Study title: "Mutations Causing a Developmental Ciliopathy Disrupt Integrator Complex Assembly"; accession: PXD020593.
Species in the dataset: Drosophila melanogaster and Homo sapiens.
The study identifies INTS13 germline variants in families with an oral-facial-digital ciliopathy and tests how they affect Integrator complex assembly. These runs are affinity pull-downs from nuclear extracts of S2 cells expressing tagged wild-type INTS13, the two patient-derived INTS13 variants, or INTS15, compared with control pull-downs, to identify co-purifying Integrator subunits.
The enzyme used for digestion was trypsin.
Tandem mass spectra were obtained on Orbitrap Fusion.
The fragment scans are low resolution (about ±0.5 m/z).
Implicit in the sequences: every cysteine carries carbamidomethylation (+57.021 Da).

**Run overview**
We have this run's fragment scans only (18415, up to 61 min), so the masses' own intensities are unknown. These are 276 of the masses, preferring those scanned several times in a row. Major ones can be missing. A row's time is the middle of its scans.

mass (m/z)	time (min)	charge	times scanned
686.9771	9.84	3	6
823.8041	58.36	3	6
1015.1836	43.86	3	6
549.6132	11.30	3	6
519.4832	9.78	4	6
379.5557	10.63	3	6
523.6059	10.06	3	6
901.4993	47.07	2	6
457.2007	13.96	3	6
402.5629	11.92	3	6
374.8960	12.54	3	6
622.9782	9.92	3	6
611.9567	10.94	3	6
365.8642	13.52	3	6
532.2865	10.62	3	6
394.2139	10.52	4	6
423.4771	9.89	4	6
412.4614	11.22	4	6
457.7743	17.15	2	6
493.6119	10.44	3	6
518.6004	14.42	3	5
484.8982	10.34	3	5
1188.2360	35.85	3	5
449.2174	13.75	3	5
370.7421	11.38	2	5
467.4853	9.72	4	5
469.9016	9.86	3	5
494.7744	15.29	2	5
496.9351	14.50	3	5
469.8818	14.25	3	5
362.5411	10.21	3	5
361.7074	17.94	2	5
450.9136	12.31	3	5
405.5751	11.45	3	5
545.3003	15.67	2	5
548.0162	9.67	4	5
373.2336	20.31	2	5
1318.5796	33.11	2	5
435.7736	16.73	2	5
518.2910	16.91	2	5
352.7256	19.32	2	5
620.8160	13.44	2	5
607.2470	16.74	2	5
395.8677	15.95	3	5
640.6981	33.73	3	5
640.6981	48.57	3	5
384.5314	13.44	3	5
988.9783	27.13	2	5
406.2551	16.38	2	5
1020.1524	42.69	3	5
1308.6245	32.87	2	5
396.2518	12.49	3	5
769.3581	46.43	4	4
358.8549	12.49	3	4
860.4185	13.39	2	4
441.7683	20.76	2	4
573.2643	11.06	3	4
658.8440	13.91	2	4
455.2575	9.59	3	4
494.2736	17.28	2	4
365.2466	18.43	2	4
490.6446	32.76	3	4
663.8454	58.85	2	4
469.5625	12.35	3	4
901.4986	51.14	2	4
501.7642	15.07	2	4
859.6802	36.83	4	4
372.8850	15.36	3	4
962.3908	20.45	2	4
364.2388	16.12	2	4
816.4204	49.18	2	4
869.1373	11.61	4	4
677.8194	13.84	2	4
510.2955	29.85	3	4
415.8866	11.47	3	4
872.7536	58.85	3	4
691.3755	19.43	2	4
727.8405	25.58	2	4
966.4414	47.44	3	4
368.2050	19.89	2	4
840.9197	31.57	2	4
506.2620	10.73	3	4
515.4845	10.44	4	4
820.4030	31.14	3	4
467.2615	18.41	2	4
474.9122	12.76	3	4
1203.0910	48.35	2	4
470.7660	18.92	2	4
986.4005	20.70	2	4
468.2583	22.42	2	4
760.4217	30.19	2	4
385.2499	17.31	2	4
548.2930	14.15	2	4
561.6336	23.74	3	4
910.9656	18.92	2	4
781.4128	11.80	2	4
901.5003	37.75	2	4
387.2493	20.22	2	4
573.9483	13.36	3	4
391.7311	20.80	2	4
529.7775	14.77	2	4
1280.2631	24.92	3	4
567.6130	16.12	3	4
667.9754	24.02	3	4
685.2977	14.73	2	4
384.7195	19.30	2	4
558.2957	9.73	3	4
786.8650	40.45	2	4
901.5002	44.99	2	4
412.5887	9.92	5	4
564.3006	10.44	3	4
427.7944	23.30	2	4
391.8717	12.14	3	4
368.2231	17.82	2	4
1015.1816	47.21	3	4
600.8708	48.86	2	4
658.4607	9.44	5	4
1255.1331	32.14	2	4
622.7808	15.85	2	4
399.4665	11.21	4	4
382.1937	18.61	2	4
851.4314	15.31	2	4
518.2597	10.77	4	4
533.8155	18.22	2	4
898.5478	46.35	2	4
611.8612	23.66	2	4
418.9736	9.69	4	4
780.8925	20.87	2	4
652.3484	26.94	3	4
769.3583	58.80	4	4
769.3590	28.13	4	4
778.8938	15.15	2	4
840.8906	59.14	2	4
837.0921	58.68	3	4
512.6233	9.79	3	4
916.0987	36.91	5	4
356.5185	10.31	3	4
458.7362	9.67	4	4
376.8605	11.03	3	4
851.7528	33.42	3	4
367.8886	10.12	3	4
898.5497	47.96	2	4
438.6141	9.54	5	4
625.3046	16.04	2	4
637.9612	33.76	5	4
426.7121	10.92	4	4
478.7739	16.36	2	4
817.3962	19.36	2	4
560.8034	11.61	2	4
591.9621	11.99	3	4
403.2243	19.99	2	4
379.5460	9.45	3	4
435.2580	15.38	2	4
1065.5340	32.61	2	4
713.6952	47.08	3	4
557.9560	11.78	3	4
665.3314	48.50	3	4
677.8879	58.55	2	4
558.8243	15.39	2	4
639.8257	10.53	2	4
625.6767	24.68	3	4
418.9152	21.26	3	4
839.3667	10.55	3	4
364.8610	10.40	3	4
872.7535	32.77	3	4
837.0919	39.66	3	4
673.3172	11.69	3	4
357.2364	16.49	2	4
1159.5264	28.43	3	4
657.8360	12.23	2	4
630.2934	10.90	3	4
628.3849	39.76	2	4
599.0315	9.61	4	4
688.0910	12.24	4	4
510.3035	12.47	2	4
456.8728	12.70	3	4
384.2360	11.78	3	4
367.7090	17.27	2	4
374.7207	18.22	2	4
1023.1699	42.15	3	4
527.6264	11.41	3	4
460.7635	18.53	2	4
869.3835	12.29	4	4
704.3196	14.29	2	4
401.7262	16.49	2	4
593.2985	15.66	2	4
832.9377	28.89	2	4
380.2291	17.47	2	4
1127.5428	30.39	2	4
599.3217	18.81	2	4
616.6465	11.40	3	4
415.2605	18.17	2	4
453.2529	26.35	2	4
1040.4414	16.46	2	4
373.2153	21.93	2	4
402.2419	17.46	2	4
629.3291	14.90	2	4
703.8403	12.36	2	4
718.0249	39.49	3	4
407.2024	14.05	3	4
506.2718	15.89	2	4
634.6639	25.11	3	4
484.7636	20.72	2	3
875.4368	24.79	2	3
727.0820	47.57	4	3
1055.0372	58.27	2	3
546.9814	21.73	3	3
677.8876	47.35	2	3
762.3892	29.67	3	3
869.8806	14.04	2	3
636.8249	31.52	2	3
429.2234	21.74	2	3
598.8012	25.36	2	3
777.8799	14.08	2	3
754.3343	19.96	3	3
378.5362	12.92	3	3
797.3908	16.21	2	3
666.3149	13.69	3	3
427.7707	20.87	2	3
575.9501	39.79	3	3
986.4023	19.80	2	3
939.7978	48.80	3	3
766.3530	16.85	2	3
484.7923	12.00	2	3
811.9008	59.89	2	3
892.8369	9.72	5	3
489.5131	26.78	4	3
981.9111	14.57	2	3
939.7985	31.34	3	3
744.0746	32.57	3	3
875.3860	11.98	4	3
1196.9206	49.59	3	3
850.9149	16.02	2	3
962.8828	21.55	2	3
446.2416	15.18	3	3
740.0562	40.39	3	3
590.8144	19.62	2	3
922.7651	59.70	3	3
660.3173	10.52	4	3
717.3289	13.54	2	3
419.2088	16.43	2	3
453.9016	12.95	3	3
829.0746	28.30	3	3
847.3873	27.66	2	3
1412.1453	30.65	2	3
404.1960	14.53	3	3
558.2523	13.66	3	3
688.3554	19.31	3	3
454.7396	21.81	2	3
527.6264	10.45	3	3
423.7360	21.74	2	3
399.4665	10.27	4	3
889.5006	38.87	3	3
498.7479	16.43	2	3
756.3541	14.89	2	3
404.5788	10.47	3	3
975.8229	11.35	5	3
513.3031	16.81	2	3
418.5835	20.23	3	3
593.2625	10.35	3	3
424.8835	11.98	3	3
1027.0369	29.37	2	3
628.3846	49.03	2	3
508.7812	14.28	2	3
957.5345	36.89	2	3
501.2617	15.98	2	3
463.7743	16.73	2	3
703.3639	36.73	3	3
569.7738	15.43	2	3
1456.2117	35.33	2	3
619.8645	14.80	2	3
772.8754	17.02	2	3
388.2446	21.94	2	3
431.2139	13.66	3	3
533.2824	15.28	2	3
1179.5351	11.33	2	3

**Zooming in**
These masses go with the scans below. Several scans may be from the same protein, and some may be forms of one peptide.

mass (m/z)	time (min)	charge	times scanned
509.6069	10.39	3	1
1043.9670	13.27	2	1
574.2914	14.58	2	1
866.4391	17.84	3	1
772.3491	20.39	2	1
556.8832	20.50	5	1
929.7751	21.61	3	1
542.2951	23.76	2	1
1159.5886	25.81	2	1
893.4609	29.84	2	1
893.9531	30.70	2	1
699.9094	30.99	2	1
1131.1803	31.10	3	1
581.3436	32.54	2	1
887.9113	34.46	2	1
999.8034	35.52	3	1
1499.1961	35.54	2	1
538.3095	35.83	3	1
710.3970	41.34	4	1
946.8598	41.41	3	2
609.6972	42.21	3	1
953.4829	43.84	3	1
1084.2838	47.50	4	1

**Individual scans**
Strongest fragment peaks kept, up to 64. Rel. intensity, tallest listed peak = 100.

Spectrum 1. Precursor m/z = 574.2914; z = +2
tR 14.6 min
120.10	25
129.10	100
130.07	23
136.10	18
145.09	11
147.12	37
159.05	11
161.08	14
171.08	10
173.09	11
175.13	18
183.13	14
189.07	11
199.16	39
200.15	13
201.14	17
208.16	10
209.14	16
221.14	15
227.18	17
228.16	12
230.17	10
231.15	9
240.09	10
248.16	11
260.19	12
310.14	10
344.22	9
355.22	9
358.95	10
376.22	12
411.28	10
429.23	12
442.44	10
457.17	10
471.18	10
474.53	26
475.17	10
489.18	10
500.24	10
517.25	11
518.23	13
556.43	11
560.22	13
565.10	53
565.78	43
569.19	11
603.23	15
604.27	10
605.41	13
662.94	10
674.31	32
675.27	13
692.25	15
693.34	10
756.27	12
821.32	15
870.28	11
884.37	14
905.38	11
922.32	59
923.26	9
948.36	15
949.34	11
Best hit: QPTFANDNIK [confident, 99%]
Source protein: Ran GTPase-activating protein (RanGAP, Q9VIW3)
Fragment assignments: 120.10: Imm-F; 129.10: y1-H2O; 147.12: y1; 208.16: b2-H2O; 209.14: b2-NH3; 260.19: y2; 310.14: b3-NH3; 411.28: y7 2+; 457.17: b4-NH3; 471.18: y4-H2O; 489.18: y4; 565.10: precursor-H2O 2+; 603.23: y5; 674.31: y6; 675.27: y6 13C; 756.27: b7-H2O; 821.32: y7; 870.28: b8-H2O; 922.32: y8; 923.26: y8 13C

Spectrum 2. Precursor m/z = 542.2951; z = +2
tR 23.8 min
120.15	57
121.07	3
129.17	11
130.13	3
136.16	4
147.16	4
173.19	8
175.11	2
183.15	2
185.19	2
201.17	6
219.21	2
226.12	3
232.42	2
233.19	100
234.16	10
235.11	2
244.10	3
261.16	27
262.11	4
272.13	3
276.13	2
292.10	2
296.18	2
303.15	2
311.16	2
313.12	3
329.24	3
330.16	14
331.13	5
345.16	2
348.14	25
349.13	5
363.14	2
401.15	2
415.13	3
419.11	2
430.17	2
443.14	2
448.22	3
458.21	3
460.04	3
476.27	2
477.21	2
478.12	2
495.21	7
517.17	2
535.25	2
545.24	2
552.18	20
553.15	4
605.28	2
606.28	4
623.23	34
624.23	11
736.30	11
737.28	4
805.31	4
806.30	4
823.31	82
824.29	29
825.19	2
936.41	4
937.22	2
Best hit: FISIAGFSNK [confident, 99%]
Source protein: THO complex subunit 6 (thoc6, Q9VTV1)
Fragment assignments: 129.17: y1-H2O; 147.16: y1; 233.19: a2; 261.16: y2 or b2; 330.16: b3-H2O or y3-H2O; 348.14: y3 or b3; 443.14: b4-H2O; 477.21: y4-H2O; 478.12: y4-NH3; 495.21: y4; 535.25: y5-NH3; 552.18: y5; 553.15: y5 13C; 606.28: y6-NH3; 623.23: y6; 624.23: y6 13C; 736.30: y7 or b7; 823.31: y8; 824.29: y8 13C; 936.41: y9; 937.22: y9 13C

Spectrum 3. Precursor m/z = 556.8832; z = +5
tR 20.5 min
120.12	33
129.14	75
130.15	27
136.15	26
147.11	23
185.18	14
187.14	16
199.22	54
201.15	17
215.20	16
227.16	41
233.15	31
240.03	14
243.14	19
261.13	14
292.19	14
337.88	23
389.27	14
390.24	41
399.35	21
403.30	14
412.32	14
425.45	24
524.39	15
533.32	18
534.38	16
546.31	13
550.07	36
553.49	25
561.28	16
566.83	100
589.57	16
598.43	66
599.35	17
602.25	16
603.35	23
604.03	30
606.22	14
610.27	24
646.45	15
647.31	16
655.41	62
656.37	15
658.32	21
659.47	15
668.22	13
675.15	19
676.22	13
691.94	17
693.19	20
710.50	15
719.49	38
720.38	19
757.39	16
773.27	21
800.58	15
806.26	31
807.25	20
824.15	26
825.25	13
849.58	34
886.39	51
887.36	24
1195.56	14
Best hit: QQQHTSMLEPYKNPNLLRPDWGK [confident, 99%]
Source protein: THO complex subunit 6 (thoc6, Q9VTV1)
Fragment assignments: 129.14: y1-H2O or b2 2+; 136.15: Imm-Y; 147.11: y1; 187.14: y2-NH3; 240.03: b2-NH3; 390.24: y3; 550.07: y9 2+; 553.49: precursor-H2O 5+; 566.83: y14 3+; 598.43: y10 2+; 602.25: y5; 606.22: b5-NH3; 655.41: y11 2+; 675.15: b17 3+; 710.50: b6 or y12-H2O 2+; 719.49: y12 2+; 849.58: y14 2+; 1195.56: y10

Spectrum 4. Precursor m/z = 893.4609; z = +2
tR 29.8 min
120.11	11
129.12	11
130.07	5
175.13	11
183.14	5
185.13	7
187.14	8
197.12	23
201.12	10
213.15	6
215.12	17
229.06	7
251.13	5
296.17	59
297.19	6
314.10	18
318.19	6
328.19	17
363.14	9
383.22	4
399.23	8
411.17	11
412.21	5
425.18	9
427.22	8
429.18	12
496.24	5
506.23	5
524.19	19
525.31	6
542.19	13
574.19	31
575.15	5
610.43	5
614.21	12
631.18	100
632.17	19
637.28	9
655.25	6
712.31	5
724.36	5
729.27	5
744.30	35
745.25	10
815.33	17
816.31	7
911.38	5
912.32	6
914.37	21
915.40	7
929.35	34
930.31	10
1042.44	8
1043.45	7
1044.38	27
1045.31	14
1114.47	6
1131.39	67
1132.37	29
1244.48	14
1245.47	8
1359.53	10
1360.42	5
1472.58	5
Best hit: LTVLDLSDNALGPNGMR [confident, 99%]
Source protein: Ran GTPase-activating protein (RanGAP, Q9VIW3)
Fragment assignments: 175.13: y1; 187.14: a2; 197.12: b2-H2O; 215.12: b2; 296.17: b3-H2O; 314.10: b3; 363.14: y3; 399.23: a4; 427.22: b4; 524.19: b5-H2O; 525.31: b5-H2O 13C; 542.19: b5; 574.19: y5; 575.15: y5 13C; 614.21: y6-NH3; 631.18: y6; 632.17: y6 13C; 637.28: b6-H2O; 655.25: b6; 724.36: b7-H2O; 744.30: y7; 745.25: y7 13C; 815.33: y8; 816.31: y8 13C; 911.38: y9-H2O; 912.32: y9-NH3; 929.35: y9; 930.31: y9 13C; 1042.44: b10; 1044.38: y10; 1045.31: y10 13C; 1114.47: y11-NH3; 1131.39: y11; 1132.37: y11 13C; 1244.48: y12; 1245.47: y12 13C; 1359.53: y13; 1360.42: y13 13C; 1472.58: y14

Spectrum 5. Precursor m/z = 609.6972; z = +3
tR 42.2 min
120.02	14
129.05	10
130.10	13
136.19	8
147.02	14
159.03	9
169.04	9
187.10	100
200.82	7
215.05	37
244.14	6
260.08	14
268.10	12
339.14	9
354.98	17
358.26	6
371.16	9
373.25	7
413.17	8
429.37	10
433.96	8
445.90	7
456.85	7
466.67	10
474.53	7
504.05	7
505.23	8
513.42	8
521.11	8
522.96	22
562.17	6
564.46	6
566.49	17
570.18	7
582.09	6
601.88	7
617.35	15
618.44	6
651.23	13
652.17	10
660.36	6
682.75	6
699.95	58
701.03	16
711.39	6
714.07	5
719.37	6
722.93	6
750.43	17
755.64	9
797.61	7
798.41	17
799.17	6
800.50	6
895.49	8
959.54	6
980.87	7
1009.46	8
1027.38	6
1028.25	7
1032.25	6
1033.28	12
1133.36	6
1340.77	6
Best hit: DVITPGLVHLVFYLLK [confident, 99%]
Source protein: IP14020p (Q29QV6)
Fragment assignments: 120.02: Imm-F; 129.05: y1-H2O; 130.10: y1-NH3; 136.19: Imm-Y; 147.02: y1; 187.10: a2; 215.05: b2; 260.08: y2; 373.25: y3; 429.37: b4; 466.67: b9 2+; 566.49: y9 2+; 651.23: y11 2+; 699.95: y12 2+; 750.43: y13 2+; 798.41: y14-NH3 2+ or y14-H2O 2+; 895.49: y7

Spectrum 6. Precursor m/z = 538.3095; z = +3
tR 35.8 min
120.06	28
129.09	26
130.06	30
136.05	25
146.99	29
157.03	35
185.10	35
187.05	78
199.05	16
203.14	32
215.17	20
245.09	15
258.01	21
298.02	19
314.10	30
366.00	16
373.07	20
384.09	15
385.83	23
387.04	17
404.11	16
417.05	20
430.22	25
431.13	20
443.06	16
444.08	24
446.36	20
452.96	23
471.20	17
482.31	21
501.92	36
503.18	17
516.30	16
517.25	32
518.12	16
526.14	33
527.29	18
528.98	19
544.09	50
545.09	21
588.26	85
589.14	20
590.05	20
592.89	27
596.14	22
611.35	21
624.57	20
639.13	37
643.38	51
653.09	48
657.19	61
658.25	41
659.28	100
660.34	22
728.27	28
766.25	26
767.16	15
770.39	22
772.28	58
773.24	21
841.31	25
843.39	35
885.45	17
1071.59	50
Best hit: TEEALLIALAALQEK [confident, 99%]
Source protein: 28S rRNA (uridine-N(3))-methyltransferase (ptch, A1Z830)
Fragment assignments: 146.99: y1; 258.01: y2-H2O; 385.83: b7 2+; 404.11: y3; 517.25: y4; 526.14: b5-H2O; 544.09: b5; 545.09: b5 13C; 588.26: y5; 589.14: y5 13C; 657.19: b6; 659.28: y6; 660.34: y6 13C; 770.39: b7; 772.28: y7; 773.24: y7 13C; 841.31: b8; 843.39: y8

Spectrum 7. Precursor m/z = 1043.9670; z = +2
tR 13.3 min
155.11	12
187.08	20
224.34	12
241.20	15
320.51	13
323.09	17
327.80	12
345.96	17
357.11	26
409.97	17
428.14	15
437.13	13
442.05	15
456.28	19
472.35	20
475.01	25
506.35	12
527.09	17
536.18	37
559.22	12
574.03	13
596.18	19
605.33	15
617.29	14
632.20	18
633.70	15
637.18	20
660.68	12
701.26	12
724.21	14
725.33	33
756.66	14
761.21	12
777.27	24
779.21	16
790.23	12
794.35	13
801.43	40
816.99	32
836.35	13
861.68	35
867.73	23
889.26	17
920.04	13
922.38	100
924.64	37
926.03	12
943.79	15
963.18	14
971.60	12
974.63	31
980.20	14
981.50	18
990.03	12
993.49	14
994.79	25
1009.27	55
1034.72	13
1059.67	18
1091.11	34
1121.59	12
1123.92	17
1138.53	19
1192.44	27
Best hit: DAVSTASESTESPTSTSSQSK [fairly confident, 90%]
Source protein: Biorientation defective 1, isoform E (BOD1, A0A0B4KHZ9)
Fragment assignments: 187.08: b2; 456.28: b5-H2O; 527.09: b6-H2O; 536.18: y5; 632.20: b7; 637.18: y6; 724.21: y7; 761.21: b8; 922.38: y9; 1009.27: y10; 1138.53: y11

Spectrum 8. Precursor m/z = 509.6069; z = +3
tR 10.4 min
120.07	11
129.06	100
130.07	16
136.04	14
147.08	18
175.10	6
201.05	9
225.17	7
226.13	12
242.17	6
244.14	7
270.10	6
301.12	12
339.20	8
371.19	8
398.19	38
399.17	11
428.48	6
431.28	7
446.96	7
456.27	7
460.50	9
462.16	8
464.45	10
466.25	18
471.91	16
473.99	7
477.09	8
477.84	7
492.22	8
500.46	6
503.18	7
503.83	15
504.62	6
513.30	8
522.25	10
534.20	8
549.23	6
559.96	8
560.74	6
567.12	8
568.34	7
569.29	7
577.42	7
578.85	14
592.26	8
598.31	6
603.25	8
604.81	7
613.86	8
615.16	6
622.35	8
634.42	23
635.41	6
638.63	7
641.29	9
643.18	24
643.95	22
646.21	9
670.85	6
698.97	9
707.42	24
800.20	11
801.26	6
Best hit: IKELDKGSEEPPGK [confident, 98%]
Source protein: THO complex subunit 6 (thoc6, Q9VTV1)
Fragment assignments: 129.06: y1-H2O; 147.08: y1; 242.17: b2; 301.12: y3; 371.19: b3; 398.19: y4; 399.17: y4 13C; 503.83: precursor-H2O 3+; 522.25: y10 2+; 578.85: y11 2+; 613.86: b11 2+; 634.42: y12-H2O 2+; 643.18: y12 2+; 707.42: y13 2+; 800.20: y8; 801.26: y8 13C

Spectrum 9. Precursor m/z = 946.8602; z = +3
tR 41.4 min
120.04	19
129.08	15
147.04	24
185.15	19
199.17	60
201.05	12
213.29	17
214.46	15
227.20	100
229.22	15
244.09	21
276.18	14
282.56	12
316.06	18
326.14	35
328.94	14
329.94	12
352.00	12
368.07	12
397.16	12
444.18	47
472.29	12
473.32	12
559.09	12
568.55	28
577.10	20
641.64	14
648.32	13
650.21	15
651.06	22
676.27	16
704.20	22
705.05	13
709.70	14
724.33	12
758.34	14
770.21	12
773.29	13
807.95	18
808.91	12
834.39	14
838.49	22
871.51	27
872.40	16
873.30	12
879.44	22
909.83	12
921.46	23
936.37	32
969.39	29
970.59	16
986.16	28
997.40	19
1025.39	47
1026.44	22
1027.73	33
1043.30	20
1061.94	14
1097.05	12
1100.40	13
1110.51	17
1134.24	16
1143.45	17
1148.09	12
Best hit: ILVLDEADKLLSLDFQGMLDHVILK [confident, 99%]
Source protein: ATP-dependent RNA helicase me31b (me31B, P23128)
Fragment assignments: 120.04: Imm-F; 129.08: y1-H2O; 147.04: y1; 199.17: a2; 227.20: b2; 326.14: b3; 472.29: y4; 577.10: y15 3+ or y10 2+; 724.33: y6; 770.21: b14 2+; 921.46: y16 2+; 936.37: b17 2+; 997.40: b9; 1025.39: y9; 1026.44: y9 13C; 1043.30: y18 2+; 1110.51: b10; 1143.45: y20 2+

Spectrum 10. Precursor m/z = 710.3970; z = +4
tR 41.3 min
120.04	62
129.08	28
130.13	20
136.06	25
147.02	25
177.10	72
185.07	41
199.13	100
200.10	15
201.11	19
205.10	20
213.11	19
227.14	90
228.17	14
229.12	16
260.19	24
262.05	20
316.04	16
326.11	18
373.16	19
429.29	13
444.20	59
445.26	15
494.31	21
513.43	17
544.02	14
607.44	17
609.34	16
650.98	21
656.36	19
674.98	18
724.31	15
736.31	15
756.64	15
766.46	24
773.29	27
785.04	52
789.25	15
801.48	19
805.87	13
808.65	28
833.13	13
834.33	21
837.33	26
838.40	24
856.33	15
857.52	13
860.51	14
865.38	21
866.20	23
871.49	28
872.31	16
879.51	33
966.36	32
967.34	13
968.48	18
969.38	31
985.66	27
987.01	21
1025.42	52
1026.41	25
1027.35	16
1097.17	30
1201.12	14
The same neutral mass as scan 9, in a different charge state and at about the same time. The peaks in common include scan 9's b2, b3, y1, y6 and y9.
Best hit: ILVLDEADKLLSLDFQGMLDHVILK [confident, 99%]
Source protein: ATP-dependent RNA helicase me31b (me31B, P23128)
Fragment assignments: 120.04: Imm-F; 129.08: y1-H2O; 147.02: y1; 199.13: a2; 227.14: b2; 260.19: y2; 326.11: b3; 373.16: y3; 513.43: y9 2+; 609.34: y5; 650.98: y11 2+; 724.31: y6; 736.31: b7-H2O; 808.65: y14 2+; 837.33: y7; 968.48: y8; 985.66: y17 2+; 1025.42: y9; 1026.41: y9 13C

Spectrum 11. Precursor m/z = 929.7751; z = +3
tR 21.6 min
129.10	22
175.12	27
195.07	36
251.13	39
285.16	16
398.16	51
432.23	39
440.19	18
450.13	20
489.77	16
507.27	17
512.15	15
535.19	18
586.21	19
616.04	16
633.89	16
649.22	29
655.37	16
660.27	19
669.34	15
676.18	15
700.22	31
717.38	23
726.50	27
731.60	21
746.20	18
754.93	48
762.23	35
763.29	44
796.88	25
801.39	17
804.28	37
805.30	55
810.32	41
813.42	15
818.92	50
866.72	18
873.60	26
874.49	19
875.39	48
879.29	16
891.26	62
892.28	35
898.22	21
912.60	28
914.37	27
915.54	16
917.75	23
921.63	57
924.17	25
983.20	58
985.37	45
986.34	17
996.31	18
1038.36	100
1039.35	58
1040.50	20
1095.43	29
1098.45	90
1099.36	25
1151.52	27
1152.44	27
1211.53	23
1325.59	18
Best hit: GHTDYVHSVVGNANGQIFSGAEDGTVR [confident, 99%]
Source protein: THO complex subunit 6 (thoc6, Q9VTV1)
Fragment assignments: 175.12: y1; 195.07: b2; 432.23: y4; 633.89: b12 2+; 676.18: y6; 726.50: b14 2+; 754.93: b15 2+; 804.28: y8; 805.30: b24 3+; 810.32: b7; 818.92: b16 2+; 875.39: b17 2+; 879.29: b8-H2O; 891.26: y9; 892.28: y9 13C; 996.31: b9; 1038.36: y10; 1039.35: y10 13C; 1095.43: b10; 1151.52: y11

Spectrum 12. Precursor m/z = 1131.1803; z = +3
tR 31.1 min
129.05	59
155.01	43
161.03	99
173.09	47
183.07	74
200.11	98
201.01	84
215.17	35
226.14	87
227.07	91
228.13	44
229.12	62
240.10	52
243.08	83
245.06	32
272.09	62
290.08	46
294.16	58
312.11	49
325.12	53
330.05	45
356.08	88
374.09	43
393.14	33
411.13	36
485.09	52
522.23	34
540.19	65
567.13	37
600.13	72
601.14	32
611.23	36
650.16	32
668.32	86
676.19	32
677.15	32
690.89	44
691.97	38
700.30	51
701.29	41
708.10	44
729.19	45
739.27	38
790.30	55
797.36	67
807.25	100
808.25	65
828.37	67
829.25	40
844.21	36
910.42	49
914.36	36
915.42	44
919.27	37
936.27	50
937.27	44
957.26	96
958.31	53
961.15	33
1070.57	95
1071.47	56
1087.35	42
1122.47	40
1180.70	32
Best hit: IEMYGNVEGEENDPEEEDELIEKPLTVEAA [fairly confident, 90%]
Source protein: THO complex subunit 6 (thoc6, Q9VTV1)
Fragment assignments: 161.03: y2; 215.17: a2; 243.08: b2; 290.08: y3; 374.09: b3; 700.30: y7; 807.25: b7; 808.25: b7 13C; 828.37: y8; 829.25: y8 13C; 936.27: b8; 1070.57: y10; 1071.47: y10 13C; 1122.47: b10

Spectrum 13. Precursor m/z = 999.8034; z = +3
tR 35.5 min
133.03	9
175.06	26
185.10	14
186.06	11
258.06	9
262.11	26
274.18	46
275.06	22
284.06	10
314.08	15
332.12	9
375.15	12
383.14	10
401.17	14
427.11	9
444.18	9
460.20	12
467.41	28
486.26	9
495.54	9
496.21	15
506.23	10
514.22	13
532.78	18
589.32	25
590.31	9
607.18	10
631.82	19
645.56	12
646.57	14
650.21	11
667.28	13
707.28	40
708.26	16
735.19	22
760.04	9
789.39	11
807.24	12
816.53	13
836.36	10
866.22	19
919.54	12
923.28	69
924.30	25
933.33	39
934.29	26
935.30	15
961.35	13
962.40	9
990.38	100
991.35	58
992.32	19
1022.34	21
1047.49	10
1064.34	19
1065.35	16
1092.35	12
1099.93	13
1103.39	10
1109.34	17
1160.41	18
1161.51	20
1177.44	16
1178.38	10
Best hit: SPVCYSLQELLLCNCGLGPEGGSMLSR [confident, 99%]
Source protein: Ran GTPase-activating protein (RanGAP, Q9VIW3)
Fragment assignments: 175.06: y1; 185.10: b2; 262.11: y2; 284.06: b3; 375.15: y3; 444.18: b4; 506.23: y4; 607.18: b5; 650.21: y6; 707.28: y7; 708.26: y7 13C; 807.24: b7; 836.36: y8; 919.54: b15 2+; 933.33: y9; 934.29: y9 13C; 990.38: y10; 991.35: y10 13C; 1064.34: b9; 1065.35: b9 13C; 1103.39: y11; 1160.41: y12 or b10-NH3; 1177.44: b10; 1178.38: b10 13C

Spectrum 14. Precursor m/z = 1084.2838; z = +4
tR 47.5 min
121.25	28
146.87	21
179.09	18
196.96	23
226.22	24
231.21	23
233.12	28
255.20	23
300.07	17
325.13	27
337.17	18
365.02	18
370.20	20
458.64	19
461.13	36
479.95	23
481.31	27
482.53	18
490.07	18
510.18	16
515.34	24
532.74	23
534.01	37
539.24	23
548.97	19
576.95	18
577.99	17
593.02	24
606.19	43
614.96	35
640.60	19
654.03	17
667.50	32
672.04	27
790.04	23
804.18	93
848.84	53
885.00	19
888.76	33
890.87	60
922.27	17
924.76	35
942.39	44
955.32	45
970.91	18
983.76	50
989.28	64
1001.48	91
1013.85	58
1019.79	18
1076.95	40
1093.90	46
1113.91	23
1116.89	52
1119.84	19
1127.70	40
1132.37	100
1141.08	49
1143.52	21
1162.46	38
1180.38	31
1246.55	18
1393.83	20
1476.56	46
Best hit: no reliable match

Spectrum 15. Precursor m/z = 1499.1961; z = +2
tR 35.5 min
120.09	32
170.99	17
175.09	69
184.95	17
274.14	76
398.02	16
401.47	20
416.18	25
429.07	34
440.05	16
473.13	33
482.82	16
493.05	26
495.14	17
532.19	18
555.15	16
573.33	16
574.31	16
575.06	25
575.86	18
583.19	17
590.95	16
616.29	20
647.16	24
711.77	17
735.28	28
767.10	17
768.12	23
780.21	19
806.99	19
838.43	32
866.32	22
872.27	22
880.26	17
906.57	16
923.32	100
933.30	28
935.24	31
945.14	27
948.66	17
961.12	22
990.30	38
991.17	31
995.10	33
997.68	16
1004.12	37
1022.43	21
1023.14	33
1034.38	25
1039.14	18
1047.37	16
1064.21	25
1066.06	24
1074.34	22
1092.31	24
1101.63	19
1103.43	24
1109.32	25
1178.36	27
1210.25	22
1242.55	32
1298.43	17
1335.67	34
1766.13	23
The same neutral mass as scan 13, in a different charge state and at about the same time. The peaks in common include scan 13's b2, b7, b9, y1, y9, y10 and y11.
Best hit: SPVCYSLQELLLCNCGLGPEGGSMLSR [fairly confident, 90%]
Source protein: Ran GTPase-activating protein (RanGAP, Q9VIW3)
Fragment assignments: 175.09: y1; 184.95: b2; 416.18: a4; 575.06: y5-H2O; 806.99: b7; 933.30: y9; 935.24: b8; 990.30: y10; 991.17: y10 13C; 1047.37: b9-NH3; 1064.21: b9; 1103.43: y11

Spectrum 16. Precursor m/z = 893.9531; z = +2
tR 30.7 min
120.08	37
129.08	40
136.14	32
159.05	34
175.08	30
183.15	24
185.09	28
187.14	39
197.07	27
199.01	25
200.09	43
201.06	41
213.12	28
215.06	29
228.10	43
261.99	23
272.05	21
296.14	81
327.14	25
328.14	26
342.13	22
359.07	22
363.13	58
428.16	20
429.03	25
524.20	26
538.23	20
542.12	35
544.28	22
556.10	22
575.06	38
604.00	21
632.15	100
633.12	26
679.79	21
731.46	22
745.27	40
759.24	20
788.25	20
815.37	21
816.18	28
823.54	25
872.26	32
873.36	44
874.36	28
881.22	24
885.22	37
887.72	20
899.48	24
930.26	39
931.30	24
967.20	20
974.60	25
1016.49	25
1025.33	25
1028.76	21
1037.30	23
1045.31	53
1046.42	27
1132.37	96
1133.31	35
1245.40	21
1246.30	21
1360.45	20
Compared with scan 4, this peptide measures about 0.98 Da heavier. The peaks in common include scan 4's b2, b5, y1 and y3.
Best hit: LTVLDLSDNALGPN(deam)GMR [confident, 98%]
Source protein: Ran GTPase-activating protein (RanGAP, Q9VIW3)
Fragment assignments: 175.08: y1; 187.14: a2; 197.07: b2-H2O; 215.06: b2; 296.14: b3-H2O; 363.13: y3; 524.20: b5-H2O; 542.12: b5; 575.06: y5; 632.15: y6; 633.12: y6 13C; 745.27: y7; 816.18: y8; 885.22: precursor-H2O 2+; 930.26: y9; 931.30: y9 13C; 1025.33: b10-NH3; 1045.31: y10; 1046.42: y10 13C; 1132.37: y11; 1133.31: y11 13C; 1245.40: y12; 1360.45: y13

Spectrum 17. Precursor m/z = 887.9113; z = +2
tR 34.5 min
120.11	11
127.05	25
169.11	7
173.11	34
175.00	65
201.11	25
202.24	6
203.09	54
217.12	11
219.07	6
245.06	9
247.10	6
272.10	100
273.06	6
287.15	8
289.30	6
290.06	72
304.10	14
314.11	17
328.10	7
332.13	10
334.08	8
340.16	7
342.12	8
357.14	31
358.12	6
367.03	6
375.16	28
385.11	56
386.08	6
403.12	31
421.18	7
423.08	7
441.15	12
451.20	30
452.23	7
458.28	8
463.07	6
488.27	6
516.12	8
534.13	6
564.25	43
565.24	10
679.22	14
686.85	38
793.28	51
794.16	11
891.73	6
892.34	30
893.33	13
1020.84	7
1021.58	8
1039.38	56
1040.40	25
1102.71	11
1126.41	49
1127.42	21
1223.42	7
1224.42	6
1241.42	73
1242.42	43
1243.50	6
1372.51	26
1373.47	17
Best hit: AMSIMN(deam)SFVNDIFER [fairly confident, 85%]; AMSIMNSFVN(deam)DIFER [doubtful, 5%]
The site of the modification is ambiguous.
Source protein: Histone H2B (His2B, P02283)
Fragment assignments under the best match: 120.11: Imm-F; 175.00: y1 or a2; 203.09: b2; 272.10: b3-H2O; 287.15: y2-NH3; 290.06: b3; 304.10: y2; 375.16: a4; 385.11: b4-H2O; 403.12: b4; 451.20: y3; 452.23: y3 13C; 516.12: b5-H2O; 534.13: b5; 564.25: y4; 565.24: y4 13C; 679.22: y5; 686.85: y11 2+; 793.28: y6; 794.16: y6 13C; 892.34: y7; 893.33: y7 13C; 1039.38: y8; 1040.40: y8 13C; 1126.41: y9; 1127.42: y9 13C; 1223.42: y10-H2O; 1241.42: y10; 1242.42: y10 13C; 1372.51: y11; 1373.47: y11 13C

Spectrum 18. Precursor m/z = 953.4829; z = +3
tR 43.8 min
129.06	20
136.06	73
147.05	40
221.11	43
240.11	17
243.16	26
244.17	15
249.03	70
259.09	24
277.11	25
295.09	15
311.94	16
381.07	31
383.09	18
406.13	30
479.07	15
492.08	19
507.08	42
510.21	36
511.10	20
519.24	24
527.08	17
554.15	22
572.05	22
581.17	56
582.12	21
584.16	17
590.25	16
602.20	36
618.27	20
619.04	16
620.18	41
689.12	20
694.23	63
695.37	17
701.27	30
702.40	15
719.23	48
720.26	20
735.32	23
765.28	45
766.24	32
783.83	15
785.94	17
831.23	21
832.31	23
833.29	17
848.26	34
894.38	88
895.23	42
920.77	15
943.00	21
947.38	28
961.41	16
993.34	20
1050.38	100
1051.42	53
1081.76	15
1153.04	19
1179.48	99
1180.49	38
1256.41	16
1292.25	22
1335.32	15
Best hit: TFEEIVLEQNSIYIEGVEALAESFK [confident, 99%]
Source protein: Ran GTPase-activating protein (RanGAP, Q9VIW3)
Fragment assignments: 129.06: y1-H2O; 136.06: Imm-Y; 147.05: y1; 221.11: a2; 249.03: b2; 277.11: y2-NH3; 381.07: y3; 383.09: y7 2+; 479.07: a4; 492.08: y4-H2O; 507.08: b4; 510.21: y4; 581.17: y5; 582.12: y5 13C; 590.25: y11 2+; 602.20: b5-H2O or b10 2+; 620.18: b5; 694.23: y6; 695.37: y6 13C; 701.27: b6-H2O; 719.23: b6; 720.26: b6 13C; 765.28: y7; 783.83: b13 2+; 832.31: b7; 894.38: y8; 895.23: y8 13C; 947.38: precursor-H2O 3+; 961.41: b8; 993.34: y9; 1050.38: y10; 1051.42: y10 13C; 1179.48: y11; 1180.49: y11 13C

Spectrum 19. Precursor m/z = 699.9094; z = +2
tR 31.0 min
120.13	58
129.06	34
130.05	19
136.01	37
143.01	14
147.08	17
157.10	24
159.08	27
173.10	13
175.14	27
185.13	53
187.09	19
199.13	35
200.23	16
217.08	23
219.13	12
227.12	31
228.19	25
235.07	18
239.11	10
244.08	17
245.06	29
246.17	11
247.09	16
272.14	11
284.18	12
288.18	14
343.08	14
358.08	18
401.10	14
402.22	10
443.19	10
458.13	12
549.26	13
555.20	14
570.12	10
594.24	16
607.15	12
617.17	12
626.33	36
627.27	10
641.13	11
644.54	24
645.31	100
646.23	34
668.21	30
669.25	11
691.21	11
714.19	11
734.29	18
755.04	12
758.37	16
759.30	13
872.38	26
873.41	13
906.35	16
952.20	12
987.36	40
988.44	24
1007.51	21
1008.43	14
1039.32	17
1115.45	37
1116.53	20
Best hit: LAVQDNIPFLLR [confident, 99%]
Source protein: Anaphase-promoting complex subunit 5 (ida-RA, B5RJ81)
Fragment assignments: 120.13: Imm-F; 157.10: a2; 175.14: y1; 185.13: b2; 284.18: b3; 288.18: y2; 401.10: y3; 641.13: b6; 645.31: y5; 646.23: y5 13C; 758.37: y6; 872.38: y7; 873.41: y7 13C; 987.36: y8; 988.44: y8 13C; 1115.45: y9; 1116.53: y9 13C

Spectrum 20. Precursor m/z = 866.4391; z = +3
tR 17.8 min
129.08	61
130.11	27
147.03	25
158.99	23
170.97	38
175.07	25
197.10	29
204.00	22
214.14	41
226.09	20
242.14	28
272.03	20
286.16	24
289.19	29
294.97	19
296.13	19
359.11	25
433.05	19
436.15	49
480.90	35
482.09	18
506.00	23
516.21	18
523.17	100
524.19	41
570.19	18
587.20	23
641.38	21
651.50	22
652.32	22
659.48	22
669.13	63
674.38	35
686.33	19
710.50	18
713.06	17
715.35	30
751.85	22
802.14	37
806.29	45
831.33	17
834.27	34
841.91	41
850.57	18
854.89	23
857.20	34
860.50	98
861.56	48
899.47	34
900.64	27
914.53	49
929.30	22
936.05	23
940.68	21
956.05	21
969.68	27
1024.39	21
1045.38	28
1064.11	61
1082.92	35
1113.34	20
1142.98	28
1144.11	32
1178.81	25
Best hit: QIASASEIDAPQDTQKPTENNIVK [fairly confident, 90%]
Source protein: RE33981p (anon-EST:Posey268, Q9W5T4)
Fragment assignments: 129.08: y1-H2O; 147.03: y1; 214.14: a2; 242.14: b2; 359.11: y3 or y6 2+; 587.20: y5; 806.29: y14 2+; 841.91: y15 2+; 860.50: precursor-H2O 3+; 899.47: y16 2+; 914.53: y8; 956.05: y17 2+; 1064.11: y19 2+; 1142.98: y21 2+; 1178.81: y22 2+

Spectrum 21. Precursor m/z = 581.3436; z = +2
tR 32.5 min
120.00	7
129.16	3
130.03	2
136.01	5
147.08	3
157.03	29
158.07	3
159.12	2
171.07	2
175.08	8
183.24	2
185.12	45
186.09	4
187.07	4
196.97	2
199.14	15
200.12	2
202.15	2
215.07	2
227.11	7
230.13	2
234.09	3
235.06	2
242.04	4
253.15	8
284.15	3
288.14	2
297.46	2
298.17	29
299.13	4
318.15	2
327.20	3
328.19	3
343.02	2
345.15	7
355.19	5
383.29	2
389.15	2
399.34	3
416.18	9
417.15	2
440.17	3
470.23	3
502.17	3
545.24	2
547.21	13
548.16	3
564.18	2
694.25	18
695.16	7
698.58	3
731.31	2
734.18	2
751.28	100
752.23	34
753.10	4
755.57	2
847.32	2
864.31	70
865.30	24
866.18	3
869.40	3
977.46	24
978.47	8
Best hit: ALILGFMAGLR [confident, 99%]
Source protein: Negative elongation factor A (Nelf-A, Q86NP2)
Fragment assignments: 120.00: Imm-F; 157.03: a2 or y1-H2O; 175.08: y1; 185.12: b2; 288.14: y2; 298.17: b3; 327.20: y3-H2O; 345.15: y3; 383.29: a4; 416.18: y4; 417.15: y4 13C; 547.21: y5; 548.16: y5 13C; 694.25: y6; 695.16: y6 13C; 751.28: y7; 752.23: y7 13C; 847.32: y8-NH3; 864.31: y8; 865.30: y8 13C; 977.46: y9; 978.47: y9 13C

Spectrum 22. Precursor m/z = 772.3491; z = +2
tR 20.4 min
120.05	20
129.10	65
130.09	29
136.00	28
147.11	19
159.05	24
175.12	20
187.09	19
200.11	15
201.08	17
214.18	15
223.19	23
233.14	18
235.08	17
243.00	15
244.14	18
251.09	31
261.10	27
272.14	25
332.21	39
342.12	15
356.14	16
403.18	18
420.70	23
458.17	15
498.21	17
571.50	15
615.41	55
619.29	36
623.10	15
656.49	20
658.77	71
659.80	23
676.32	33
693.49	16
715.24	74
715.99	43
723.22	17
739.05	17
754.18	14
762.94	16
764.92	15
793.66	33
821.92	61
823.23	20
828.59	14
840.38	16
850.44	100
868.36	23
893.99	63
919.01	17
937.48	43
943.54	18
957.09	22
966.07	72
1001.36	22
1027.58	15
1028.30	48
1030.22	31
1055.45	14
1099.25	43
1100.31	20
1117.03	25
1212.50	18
Best hit: LFALACSSECETR [confident, 99%]
Source protein: Chromosome transmission fidelity 4 (Ctf4, Q494K2)
Fragment assignments: 120.05: Imm-F; 175.12: y1; 233.14: a2; 261.10: b2; 332.21: b3; 498.21: b5-H2O; 676.32: b6; 715.99: y12 2+; 850.44: b8; 868.36: y7; 1028.30: y8; 1099.25: y9; 1100.31: y9 13C; 1212.50: y10

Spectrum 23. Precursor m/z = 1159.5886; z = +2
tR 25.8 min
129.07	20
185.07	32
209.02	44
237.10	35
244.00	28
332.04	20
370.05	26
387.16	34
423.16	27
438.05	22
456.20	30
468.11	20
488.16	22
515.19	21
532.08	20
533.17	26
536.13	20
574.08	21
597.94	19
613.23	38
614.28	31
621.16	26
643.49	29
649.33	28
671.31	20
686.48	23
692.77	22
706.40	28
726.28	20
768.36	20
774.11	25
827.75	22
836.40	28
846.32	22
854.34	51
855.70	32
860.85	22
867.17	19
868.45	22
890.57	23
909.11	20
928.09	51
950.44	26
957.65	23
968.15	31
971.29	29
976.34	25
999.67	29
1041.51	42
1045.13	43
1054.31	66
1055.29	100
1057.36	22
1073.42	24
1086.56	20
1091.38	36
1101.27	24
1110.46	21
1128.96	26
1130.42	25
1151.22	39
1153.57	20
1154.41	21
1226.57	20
Best hit: HVADILGFEGNEKLEDLYQK [fairly confident, 90%]
Source protein: Eukaryotic translation initiation factor 2 subunit 1 (eIF2alpha, P41374)
Fragment assignments: 129.07: y1-H2O; 209.02: a2; 237.10: b2; 423.16: b4; 438.05: y3; 536.13: b5; 649.33: b6; 706.40: b7; 1041.51: y18 2+; 1091.38: y19 2+; 1153.57: b11

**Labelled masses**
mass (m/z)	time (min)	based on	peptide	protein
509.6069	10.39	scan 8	IKELDKGSEEPPGK	thoc6
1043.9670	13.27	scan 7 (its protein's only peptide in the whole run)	DAVSTASESTESPTSTSSQSK	BOD1 (rests on one peptide)
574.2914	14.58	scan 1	QPTFANDNIK	RanGAP
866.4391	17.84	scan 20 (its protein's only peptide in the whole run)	QIASASEIDAPQDTQKPTENNIVK	anon-EST:Posey268 (rests on one peptide)
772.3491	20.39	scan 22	LFALACSSECETR	Ctf4
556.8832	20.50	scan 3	QQQHTSMLEPYKNPNLLRPDWGK	thoc6
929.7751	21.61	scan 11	GHTDYVHSVVGNANGQIFSGAEDGTVR	thoc6
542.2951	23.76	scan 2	FISIAGFSNK	thoc6
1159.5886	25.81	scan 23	HVADILGFEGNEKLEDLYQK	eIF2alpha
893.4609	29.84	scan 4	LTVLDLSDNALGPNGMR	RanGAP
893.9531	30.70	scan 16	LTVLDLSDNALGPN(deam)GMR	RanGAP
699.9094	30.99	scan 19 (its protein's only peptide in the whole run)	LAVQDNIPFLLR	ida-RA (rests on one peptide)
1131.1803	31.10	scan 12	IEMYGNVEGEENDPEEEDELIEKPLTVEAA	thoc6
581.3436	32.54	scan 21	ALILGFMAGLR	Nelf-A
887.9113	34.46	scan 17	AMSIMN(deam)SFVNDIFER (site uncertain)	His2B
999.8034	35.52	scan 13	SPVCYSLQELLLCNCGLGPEGGSMLSR	RanGAP
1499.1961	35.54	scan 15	SPVCYSLQELLLCNCGLGPEGGSMLSR	RanGAP
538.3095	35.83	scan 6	TEEALLIALAALQEK	ptch
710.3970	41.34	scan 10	ILVLDEADKLLSLDFQGMLDHVILK	me31B
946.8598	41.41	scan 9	ILVLDEADKLLSLDFQGMLDHVILK	me31B
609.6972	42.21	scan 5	DVITPGLVHLVFYLLK	IP14020p (Q29QV6)
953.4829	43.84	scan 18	TFEEIVLEQNSIYIEGVEALAESFK	RanGAP
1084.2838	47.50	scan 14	unknown	-

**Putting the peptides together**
- Scans 1, 4, 13, 15, 16 and 18: 4 peptides of Ran GTPase-activating protein (RanGAP, Q9VIW3). These scans cover residues 110-126, 134-160, 205-229 and 575-584 of its 596 residues.
- Scans 2, 3, 8, 11 and 12: 5 peptides of THO complex subunit 6 (thoc6, Q9VTV1). These scans cover residues 39-52, 153-179, 185-207, 298-307 and 321-350 of its 350 residues.